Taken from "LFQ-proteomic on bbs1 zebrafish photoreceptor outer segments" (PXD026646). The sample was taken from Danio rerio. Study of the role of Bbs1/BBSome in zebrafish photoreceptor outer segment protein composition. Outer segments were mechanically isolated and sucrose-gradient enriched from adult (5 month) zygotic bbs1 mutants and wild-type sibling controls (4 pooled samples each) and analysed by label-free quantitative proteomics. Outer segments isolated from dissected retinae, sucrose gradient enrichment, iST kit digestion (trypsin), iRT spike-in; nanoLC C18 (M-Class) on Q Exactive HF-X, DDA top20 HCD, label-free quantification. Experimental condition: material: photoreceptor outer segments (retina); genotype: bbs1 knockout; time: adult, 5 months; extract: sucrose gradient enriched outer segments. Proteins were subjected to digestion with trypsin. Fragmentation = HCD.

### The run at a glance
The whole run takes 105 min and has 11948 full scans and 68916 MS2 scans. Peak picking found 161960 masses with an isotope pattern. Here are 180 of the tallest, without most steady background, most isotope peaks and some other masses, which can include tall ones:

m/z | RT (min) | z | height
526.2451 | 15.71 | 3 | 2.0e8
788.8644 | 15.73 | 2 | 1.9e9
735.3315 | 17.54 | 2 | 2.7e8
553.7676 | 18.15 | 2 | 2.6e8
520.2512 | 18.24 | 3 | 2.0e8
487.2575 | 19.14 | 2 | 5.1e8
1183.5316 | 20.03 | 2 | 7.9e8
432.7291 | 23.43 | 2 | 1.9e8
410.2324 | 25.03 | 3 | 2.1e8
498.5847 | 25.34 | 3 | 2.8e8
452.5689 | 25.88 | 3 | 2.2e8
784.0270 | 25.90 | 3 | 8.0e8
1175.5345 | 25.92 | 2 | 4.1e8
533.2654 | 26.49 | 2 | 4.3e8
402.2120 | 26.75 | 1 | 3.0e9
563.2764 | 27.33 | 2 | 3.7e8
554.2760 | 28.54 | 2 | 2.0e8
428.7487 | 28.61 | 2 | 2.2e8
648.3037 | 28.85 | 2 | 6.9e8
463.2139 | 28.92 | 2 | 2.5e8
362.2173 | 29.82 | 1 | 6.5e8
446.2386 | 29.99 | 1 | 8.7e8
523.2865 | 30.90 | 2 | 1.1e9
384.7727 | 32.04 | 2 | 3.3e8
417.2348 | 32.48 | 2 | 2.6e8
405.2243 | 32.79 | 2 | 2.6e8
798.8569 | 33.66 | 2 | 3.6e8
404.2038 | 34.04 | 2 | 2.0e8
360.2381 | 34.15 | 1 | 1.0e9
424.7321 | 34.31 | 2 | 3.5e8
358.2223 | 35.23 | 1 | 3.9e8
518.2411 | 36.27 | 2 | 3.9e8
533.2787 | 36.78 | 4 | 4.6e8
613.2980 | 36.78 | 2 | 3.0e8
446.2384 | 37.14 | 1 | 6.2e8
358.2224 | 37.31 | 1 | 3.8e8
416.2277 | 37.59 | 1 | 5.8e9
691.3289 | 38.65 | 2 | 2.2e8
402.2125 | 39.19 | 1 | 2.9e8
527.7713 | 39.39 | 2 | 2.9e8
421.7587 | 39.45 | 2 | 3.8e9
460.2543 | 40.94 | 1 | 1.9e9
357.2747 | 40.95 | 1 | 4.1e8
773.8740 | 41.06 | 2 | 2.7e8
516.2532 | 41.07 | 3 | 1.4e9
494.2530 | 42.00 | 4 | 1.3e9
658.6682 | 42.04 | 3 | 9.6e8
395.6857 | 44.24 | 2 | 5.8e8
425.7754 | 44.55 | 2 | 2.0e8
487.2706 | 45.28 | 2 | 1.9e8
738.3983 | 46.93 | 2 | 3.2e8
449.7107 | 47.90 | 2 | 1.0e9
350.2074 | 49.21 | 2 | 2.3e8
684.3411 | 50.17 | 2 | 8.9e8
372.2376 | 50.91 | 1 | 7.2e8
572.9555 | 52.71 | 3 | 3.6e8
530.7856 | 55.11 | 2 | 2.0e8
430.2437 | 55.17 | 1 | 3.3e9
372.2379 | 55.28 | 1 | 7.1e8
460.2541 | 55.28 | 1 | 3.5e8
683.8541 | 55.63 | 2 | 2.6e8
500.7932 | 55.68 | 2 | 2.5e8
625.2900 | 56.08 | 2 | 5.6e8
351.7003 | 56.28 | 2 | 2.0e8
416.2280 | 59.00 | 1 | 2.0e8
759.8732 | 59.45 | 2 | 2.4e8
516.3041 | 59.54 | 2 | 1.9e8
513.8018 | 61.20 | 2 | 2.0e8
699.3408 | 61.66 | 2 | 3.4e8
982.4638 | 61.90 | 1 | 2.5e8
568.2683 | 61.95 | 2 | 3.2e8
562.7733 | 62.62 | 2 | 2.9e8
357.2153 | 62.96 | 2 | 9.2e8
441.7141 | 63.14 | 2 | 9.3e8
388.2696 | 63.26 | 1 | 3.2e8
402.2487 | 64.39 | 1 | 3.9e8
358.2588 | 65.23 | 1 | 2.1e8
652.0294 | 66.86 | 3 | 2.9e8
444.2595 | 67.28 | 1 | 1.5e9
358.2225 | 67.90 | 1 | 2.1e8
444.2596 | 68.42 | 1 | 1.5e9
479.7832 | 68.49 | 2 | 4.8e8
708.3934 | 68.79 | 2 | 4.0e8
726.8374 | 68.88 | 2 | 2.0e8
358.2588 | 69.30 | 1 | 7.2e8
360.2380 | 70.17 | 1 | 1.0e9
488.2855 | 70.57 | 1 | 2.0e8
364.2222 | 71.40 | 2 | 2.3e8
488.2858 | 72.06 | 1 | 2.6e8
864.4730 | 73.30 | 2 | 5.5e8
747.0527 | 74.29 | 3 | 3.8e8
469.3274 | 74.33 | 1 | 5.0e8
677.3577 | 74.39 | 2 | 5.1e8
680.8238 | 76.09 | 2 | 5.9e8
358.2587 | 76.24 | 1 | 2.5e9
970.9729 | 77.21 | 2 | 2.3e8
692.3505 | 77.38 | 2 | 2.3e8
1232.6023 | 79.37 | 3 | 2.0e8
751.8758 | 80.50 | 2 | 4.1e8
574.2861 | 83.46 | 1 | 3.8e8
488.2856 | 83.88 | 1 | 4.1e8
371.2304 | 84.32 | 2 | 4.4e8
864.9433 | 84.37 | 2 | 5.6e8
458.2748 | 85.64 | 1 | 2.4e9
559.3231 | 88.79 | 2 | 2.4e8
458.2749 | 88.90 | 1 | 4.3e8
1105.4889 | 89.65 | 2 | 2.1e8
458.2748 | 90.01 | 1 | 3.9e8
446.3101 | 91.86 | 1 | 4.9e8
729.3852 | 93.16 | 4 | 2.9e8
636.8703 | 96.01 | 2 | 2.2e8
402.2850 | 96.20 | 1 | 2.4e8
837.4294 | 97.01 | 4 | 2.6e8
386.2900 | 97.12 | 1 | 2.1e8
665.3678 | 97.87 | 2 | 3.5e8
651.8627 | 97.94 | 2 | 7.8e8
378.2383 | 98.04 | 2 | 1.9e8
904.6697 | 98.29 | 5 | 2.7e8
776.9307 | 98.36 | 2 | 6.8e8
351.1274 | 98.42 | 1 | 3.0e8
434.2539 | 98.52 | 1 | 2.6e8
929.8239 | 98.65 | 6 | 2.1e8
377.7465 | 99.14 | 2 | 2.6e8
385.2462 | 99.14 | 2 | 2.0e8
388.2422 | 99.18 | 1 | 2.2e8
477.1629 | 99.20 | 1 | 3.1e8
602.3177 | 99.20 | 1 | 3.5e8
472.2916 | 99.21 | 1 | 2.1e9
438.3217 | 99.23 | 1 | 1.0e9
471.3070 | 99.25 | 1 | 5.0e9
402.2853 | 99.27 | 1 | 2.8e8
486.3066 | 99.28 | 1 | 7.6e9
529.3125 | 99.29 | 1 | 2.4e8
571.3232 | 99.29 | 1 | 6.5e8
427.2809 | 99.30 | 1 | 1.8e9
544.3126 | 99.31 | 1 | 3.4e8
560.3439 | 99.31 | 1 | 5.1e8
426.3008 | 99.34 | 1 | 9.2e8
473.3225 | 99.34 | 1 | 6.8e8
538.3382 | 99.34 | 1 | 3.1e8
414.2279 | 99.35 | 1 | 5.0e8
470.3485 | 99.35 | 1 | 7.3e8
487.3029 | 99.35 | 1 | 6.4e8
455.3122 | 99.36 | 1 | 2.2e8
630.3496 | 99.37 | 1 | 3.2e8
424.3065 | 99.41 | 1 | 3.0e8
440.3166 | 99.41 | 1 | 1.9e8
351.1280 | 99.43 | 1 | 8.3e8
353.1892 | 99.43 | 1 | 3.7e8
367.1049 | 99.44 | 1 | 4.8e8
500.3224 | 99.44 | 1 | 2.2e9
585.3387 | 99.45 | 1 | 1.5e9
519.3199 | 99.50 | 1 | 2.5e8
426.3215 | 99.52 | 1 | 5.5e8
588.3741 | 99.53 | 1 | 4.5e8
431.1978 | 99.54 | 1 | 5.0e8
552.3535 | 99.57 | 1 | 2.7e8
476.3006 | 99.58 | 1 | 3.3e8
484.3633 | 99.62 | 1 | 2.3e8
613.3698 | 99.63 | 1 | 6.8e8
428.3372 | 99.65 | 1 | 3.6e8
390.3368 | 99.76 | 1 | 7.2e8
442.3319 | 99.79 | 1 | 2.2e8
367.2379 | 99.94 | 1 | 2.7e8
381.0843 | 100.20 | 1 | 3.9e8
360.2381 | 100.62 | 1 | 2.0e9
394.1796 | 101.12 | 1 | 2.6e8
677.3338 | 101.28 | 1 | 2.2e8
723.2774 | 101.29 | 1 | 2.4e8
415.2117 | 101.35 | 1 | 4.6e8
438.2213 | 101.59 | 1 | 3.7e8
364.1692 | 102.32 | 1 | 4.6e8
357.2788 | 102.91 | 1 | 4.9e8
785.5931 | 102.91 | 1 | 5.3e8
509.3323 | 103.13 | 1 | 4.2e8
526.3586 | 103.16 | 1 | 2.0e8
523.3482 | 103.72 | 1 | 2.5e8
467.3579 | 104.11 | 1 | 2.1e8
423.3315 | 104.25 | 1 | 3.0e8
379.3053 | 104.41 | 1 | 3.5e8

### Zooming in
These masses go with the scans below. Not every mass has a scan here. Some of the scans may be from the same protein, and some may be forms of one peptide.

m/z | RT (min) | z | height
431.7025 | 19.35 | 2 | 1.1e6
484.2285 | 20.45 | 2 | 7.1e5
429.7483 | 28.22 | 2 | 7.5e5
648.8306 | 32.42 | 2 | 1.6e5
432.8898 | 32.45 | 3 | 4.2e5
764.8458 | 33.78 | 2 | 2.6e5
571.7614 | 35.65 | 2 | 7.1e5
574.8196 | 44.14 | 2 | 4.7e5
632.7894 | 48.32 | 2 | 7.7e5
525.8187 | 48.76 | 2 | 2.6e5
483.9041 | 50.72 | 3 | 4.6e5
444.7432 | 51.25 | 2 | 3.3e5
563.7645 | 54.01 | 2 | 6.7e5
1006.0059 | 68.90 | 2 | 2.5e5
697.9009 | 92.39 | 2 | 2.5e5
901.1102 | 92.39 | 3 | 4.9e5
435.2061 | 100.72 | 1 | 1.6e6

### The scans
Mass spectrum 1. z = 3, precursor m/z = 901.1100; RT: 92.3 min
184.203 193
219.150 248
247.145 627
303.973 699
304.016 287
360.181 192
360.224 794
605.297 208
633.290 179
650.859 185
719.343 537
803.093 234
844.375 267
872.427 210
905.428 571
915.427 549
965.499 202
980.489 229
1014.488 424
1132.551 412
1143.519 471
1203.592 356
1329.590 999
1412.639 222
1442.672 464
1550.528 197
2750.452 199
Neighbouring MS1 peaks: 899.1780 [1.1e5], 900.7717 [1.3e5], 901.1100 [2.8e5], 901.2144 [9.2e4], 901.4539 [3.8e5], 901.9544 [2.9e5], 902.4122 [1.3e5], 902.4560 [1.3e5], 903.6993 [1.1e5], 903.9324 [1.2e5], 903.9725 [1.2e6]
Annotation: {"y5": 605.297, "y6": 719.343, "y6++": 360.181, "y7": 905.428, "y9": 1132.551, "y10": 1203.592, "b9": 980.489}
Interpretation: GNHQTLLDTPGSLYANLWNTQNSR with an M+1 precursor
How sure: probable
Not ruled out: none found

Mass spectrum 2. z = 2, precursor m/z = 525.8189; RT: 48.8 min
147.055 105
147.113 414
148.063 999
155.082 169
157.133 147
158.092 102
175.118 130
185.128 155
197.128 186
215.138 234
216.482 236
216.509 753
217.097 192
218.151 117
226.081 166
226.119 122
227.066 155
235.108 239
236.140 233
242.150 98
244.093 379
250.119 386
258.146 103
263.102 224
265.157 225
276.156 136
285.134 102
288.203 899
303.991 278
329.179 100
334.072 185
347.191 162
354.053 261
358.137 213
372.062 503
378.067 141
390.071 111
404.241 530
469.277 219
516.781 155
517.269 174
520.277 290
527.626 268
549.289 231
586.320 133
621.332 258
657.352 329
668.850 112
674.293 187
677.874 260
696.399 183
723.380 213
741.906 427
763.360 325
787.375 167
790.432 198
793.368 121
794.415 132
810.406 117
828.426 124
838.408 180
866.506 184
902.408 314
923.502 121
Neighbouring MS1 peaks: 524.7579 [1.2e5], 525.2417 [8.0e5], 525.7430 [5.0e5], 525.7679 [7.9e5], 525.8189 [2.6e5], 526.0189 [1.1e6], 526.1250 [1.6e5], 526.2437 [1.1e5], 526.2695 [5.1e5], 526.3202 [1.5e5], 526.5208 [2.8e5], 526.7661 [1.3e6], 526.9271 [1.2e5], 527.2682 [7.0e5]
Annotation: {"y1": 147.113, "y6": 696.399, "y8": 866.506, "y9++": 469.277, "b2": 185.128, "b3": 242.150, "a2": 157.133}
Interpretation: LAGIHDAILK
How sure: uncertain
Not ruled out: none found

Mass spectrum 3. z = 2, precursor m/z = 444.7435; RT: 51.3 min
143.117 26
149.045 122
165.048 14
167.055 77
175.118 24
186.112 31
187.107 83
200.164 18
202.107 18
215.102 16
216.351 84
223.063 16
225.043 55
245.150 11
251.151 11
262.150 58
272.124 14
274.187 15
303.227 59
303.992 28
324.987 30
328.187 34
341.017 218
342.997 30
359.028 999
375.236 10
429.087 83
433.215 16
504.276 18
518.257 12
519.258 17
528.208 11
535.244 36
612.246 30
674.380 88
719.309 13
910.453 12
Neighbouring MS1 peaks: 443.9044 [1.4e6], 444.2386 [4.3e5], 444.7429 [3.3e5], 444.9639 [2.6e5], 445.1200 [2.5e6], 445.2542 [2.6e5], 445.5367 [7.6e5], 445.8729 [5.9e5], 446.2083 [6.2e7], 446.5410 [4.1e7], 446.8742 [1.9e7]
Annotation: {"y1": 175.118, "y3": 375.236, "y4": 504.276, "y6": 674.380, "b2": 215.102, "b3": 272.124, "a2": 187.107}
Interpretation: DVGLESLR
How sure: probable
Not ruled out: none found

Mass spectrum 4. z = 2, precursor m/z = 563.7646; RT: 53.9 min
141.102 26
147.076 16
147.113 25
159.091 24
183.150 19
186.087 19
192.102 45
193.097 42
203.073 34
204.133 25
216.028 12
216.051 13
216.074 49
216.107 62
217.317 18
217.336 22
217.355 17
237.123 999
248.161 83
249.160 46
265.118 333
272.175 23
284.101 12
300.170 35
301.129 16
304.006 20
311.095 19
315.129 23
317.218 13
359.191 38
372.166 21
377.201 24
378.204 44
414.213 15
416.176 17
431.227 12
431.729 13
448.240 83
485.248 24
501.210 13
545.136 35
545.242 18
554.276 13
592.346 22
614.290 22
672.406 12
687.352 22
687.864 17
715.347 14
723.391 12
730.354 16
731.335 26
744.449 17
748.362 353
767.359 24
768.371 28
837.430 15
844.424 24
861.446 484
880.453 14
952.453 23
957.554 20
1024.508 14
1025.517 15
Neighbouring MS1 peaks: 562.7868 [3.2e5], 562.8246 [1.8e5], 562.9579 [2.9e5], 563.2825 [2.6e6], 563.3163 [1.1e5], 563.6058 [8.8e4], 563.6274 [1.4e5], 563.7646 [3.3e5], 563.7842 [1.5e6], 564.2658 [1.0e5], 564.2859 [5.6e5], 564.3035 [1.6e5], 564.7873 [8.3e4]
Annotation: {"y1": 147.113, "y2": 204.133, "y3": 317.218, "y5": 592.346, "y6": 723.391, "y7": 837.430, "y8": 952.453, "a2": 147.076}
Interpretation: SSDNMFQIGK
How sure: probable
Not ruled out: none found

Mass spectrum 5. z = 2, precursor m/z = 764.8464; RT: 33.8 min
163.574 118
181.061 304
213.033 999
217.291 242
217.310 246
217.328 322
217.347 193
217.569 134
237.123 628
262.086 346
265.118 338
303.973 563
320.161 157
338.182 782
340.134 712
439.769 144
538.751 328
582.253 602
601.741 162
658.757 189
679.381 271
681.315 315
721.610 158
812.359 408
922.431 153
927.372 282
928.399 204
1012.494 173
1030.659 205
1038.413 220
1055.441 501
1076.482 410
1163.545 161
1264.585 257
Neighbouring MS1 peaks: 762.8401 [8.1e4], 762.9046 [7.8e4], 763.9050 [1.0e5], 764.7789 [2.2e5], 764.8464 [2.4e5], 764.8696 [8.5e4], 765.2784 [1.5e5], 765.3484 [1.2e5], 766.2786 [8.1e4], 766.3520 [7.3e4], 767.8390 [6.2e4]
Annotation: {"y9": 1076.482, "y9++": 538.751, "y10": 1163.545, "y11": 1264.585, "b2": 265.118, "y9-CH4SO": 1012.494, "a2": 237.123}
Interpretation: TYTSPEEIDAQM(ox)K
How sure: probable
Not ruled out: none found

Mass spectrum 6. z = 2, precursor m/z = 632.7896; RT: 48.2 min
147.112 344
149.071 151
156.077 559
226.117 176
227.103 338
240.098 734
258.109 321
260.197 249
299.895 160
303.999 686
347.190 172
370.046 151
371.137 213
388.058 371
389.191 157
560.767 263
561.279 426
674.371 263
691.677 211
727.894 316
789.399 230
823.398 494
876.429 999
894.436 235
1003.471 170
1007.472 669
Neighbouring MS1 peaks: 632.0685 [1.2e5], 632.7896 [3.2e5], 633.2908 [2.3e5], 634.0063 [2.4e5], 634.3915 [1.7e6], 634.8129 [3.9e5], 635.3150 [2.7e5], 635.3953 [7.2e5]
Annotation: {"y1": 147.112, "y2": 260.197, "y6": 674.371, "y7": 789.399, "y8": 876.429, "y9": 1007.472, "b2": 258.109, "b2-H2O": 240.098, "b3-H2O": 371.137}
Interpretation: EQMSDIDDAIK
How sure: secure
Not ruled out: none found

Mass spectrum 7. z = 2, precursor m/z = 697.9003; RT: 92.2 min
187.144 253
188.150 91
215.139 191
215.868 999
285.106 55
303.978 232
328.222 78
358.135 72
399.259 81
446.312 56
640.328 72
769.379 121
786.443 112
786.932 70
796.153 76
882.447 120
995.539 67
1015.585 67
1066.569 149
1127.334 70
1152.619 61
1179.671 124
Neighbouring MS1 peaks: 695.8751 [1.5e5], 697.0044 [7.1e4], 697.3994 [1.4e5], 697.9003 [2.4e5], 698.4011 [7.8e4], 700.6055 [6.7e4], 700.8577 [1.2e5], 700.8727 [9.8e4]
Annotation: {"y5": 640.328, "y6": 769.379, "y7": 882.447, "y8": 995.539, "y9": 1066.569, "y10": 1179.671, "b2": 215.139, "b3": 328.222, "b4": 399.259, "a2": 187.144}
Interpretation: TIIAILETYQTK with an M+1 precursor
How sure: secure
Not ruled out: none found

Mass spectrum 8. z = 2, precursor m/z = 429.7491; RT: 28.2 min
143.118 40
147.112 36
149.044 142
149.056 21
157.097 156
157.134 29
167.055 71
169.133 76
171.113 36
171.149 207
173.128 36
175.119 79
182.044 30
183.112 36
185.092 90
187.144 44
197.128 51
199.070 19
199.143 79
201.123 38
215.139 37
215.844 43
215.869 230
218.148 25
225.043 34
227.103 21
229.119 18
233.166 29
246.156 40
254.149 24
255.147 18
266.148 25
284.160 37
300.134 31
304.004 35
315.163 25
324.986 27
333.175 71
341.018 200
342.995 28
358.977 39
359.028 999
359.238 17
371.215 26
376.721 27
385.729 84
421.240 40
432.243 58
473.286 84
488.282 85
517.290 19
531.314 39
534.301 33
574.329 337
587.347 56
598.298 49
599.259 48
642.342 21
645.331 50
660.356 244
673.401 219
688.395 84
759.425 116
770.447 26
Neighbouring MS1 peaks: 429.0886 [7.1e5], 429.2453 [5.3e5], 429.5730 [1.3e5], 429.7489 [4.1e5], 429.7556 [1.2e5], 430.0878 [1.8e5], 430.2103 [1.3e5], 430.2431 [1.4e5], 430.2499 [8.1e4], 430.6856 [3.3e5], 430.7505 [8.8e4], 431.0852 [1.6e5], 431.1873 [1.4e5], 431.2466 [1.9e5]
Annotation: {"y1": 147.112, "y3": 333.175, "y4": 432.243, "y5": 531.314, "y6": 660.356, "y7": 759.425, "b2": 199.143, "y3-H2O": 315.163, "y6-H2O": 642.342, "y7-H2O++": 371.215, "a2": 171.149, "parent-NH3++": 421.240}
Interpretation: VVEVVGEK
How sure: probable
Not ruled out: none found
Likely also present: SPVTNIAR, 2+, precursor 429.25. Ions: y1 175.119, b2 185.092, y2 246.156, b3 284.160, y3 359.238, y5 574.329, y7 770.447

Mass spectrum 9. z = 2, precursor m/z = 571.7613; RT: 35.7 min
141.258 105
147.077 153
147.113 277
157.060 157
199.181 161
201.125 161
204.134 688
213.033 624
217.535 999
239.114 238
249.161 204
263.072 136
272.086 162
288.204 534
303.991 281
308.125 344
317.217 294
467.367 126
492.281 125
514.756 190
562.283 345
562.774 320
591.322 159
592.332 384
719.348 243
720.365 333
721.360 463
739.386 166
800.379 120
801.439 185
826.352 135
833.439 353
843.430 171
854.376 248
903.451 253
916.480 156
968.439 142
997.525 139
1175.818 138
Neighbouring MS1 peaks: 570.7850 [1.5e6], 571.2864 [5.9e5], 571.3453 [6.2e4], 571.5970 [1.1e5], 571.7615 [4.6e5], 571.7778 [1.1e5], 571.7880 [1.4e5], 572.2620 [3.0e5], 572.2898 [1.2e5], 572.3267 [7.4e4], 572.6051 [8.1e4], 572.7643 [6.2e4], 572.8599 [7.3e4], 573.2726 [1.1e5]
Relative to scan 4, this peptide measures about 15.99 Da heavier. Shared peaks include scan 4's y1, y2 and y3. Shifted by that mass: scan 4's y6 to 739.386, y8 to 968.439.
Annotation: {"y1": 147.113, "y2": 204.134, "y3": 317.217, "y6": 739.386, "y8": 968.439, "b2-H2O": 157.060, "b3-H2O": 272.086, "a2": 147.077}
Interpretation: SSDNM(ox)FQIGK
How sure: secure
Not ruled out: none found

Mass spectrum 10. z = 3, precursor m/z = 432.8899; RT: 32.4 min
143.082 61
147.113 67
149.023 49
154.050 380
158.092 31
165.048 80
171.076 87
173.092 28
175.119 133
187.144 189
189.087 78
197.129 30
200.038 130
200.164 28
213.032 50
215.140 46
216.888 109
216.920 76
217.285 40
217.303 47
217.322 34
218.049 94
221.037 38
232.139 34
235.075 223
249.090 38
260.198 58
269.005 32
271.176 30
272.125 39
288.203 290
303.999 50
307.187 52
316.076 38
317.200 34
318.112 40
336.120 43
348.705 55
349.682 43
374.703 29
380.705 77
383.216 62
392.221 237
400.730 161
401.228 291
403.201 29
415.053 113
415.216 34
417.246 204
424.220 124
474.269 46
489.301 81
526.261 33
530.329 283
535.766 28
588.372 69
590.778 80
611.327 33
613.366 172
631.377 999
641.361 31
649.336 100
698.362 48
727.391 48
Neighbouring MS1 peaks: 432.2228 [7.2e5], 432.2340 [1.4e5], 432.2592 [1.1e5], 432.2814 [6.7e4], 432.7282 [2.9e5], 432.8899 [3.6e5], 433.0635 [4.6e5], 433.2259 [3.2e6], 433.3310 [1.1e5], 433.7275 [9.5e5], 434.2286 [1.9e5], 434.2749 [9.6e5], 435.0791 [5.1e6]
Annotation: {"y1": 175.119, "y2": 232.139, "y4": 474.269, "y5": 611.327, "y6": 698.362, "y6++": 349.682, "y1-NH3": 158.092, "y9-H2O++": 526.261, "y10-NH3++": 590.778, "b7-H2O++": 403.201}
Interpretation: VQEEISHLEGR
How sure: probable
Not ruled out: none found
Likely also present: SM(ox)TIEIR, 2+, precursor 433.23. Ions: b2 235.075, y2 288.203, b3 336.120, y3 417.246, y4 530.329, y5 631.377

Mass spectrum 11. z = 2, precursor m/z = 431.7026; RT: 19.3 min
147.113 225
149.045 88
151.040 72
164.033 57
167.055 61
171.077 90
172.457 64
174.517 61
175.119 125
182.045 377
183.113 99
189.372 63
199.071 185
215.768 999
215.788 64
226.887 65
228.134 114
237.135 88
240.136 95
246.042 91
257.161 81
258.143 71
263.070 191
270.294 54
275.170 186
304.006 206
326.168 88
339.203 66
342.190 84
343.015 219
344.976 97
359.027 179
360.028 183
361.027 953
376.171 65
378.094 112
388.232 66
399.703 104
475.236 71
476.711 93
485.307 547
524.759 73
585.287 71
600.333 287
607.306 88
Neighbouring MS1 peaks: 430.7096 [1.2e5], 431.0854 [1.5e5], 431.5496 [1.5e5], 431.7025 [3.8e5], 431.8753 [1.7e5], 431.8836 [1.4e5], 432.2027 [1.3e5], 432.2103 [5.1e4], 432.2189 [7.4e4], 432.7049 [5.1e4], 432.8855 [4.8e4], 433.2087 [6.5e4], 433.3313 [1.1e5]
Annotation: {"y1": 147.113, "y2": 275.170, "y4": 485.307, "y5": 600.333, "b2": 263.070, "b3": 378.094, "y2-H2O": 257.161, "y2-NH3": 258.143, "b2-CH4SO": 199.071, "parent-CH4SO++": 399.703, "internal-DPI": 326.168, "internal-PIQ": 339.203}
Interpretation: DM(ox)DPIQK
How sure: secure
Not ruled out: none found

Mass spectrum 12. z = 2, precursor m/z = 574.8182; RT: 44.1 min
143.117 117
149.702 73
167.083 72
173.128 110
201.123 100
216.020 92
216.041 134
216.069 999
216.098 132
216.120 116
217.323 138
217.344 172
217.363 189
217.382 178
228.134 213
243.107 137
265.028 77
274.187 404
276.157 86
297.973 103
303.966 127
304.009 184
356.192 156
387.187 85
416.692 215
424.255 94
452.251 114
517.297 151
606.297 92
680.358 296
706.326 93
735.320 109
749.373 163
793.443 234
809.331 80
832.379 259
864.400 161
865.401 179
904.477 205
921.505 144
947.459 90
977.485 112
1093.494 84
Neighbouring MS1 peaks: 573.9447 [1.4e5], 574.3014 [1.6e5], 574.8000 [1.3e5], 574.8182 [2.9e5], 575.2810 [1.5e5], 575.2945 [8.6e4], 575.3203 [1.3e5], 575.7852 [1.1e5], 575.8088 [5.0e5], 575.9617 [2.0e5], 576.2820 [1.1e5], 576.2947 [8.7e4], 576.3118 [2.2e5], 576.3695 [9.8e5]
Annotation: {"y2": 276.157, "y4": 517.297, "y5": 680.358, "y6": 793.443, "y7": 921.505, "b2": 228.134, "b3": 356.192, "y3-NH3": 387.187, "y7-NH3": 904.477, "b4-NH3": 452.251}
Interpretation: LNQLYLQEK
How sure: secure
Not ruled out: none found

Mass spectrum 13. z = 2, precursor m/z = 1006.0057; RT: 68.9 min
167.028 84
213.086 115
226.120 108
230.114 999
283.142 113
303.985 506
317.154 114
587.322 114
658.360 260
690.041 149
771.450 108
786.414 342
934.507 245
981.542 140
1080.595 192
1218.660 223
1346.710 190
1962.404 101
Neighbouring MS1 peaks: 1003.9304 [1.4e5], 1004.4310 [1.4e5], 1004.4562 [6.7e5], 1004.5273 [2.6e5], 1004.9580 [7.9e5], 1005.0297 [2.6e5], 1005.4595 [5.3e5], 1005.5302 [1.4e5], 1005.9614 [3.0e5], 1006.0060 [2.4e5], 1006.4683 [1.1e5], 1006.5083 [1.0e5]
Annotation: {"y5": 587.322, "y6": 658.360, "y7": 771.450, "y8": 934.507, "y11": 1218.660, "y12": 1346.710, "y14++": 786.414, "a2": 283.142}
Interpretation: FYEPQQGNIYIAGQNIR
How sure: probable
Not ruled out: none found

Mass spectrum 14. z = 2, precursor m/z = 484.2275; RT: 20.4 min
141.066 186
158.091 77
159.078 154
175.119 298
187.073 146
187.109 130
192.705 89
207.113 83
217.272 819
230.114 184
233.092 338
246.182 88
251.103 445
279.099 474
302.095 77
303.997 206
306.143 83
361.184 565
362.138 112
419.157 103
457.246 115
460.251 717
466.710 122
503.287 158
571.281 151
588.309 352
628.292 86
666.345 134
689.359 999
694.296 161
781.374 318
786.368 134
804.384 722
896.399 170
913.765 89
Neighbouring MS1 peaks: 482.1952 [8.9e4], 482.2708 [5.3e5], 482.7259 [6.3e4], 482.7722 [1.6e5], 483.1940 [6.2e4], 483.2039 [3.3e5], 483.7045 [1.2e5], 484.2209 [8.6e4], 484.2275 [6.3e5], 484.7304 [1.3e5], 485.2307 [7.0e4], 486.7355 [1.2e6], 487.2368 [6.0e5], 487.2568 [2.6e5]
Annotation: {"y1": 175.119, "y3": 361.184, "y4": 460.251, "y5": 588.309, "y6": 689.359, "y7": 804.384, "b2": 279.099, "y1-NH3": 158.091, "y5-NH3": 571.281, "y7-H2O": 786.368, "b3-H2O": 362.138, "a2": 251.103, "internal-TQ": 230.114}
Interpretation: YDTQVGER
How sure: secure
Not ruled out: none found
Likely also present: ADDYEQVK, 2+, precursor 484.22. Ions: b2 187.073, y2 246.182, y4 503.287, y5 666.345, y6 781.374, y7 896.399

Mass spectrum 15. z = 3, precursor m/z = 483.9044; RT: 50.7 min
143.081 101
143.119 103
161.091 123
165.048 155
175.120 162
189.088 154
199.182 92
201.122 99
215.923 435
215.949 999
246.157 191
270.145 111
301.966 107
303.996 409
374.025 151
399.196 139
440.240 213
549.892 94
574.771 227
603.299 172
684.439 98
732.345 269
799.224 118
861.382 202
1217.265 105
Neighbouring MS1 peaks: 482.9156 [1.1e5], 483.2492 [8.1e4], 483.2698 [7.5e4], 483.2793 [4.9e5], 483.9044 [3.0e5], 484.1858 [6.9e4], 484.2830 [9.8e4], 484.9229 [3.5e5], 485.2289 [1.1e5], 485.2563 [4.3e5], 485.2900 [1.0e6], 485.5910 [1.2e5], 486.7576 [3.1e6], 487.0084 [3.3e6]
Annotation: {"y1": 175.120, "y2": 246.157, "y4": 440.240, "y5": 603.299, "y6": 732.345, "y7": 861.382, "y10++": 574.771, "b2": 189.088, "a2": 161.091}
Interpretation: STLSSLEEYGHAR
How sure: secure
Not ruled out: none found

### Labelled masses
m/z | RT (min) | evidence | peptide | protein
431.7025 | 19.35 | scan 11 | DM(ox)DPIQK | atp5pf
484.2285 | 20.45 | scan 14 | YDTQVGER | abcb7
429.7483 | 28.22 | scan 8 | VVEVVGEK | sars2
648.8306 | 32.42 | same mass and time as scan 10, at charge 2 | VQEEISHLEGR | sars2
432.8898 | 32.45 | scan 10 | VQEEISHLEGR | sars2
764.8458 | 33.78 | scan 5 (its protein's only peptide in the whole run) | TYTSPEEIDAQM(ox)K | pdap1b (rests on one peptide)
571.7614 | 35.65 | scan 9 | SSDNM(ox)FQIGK | sub1b
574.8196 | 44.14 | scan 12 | LNQLYLQEK | sars2
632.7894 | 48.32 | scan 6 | EQMSDIDDAIK | sub1b
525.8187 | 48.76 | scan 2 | LAGIHDAILK (uncertain) | abcb7, if the peptide is right
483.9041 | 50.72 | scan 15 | STLSSLEEYGHAR | sars2
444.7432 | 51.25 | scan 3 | DVGLESLR | abcb7
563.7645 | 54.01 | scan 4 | SSDNMFQIGK | sub1b
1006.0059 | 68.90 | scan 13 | FYEPQQGNIYIAGQNIR | abcb7
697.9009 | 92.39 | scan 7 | TIIAILETYQTK with an M+1 precursor | sars2
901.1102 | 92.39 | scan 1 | GNHQTLLDTPGSLYANLWNTQNSR with an M+1 precursor | abcb7
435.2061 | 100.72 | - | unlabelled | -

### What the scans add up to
- Scans 1, 3, 13 and 14: 4 peptides of Iron-sulfur clusters transporter ABCB7, mitochondrial (abcb7, E7F6F7). These scans cover residues 512-536, 589-596 and 679-702 of its 743 residues. Scan 2 may belong here too.
- Scans 4, 6 and 9: 2 peptides of SUB1 regulator of transcription b isoform X1 (sub1b, A0AC58JID0). These scans cover residues 87-96 and 143-153 of its 155 residues.
- Scans 7, 8, 10, 12 and 15: 5 peptides of Serine--tRNA ligase, mitochondrial isoform X1 (sars2, A0AC58HAI0). These scans cover residues 125-135, 153-165, 175-183, 214-221 and 487-498 of its 536 residues.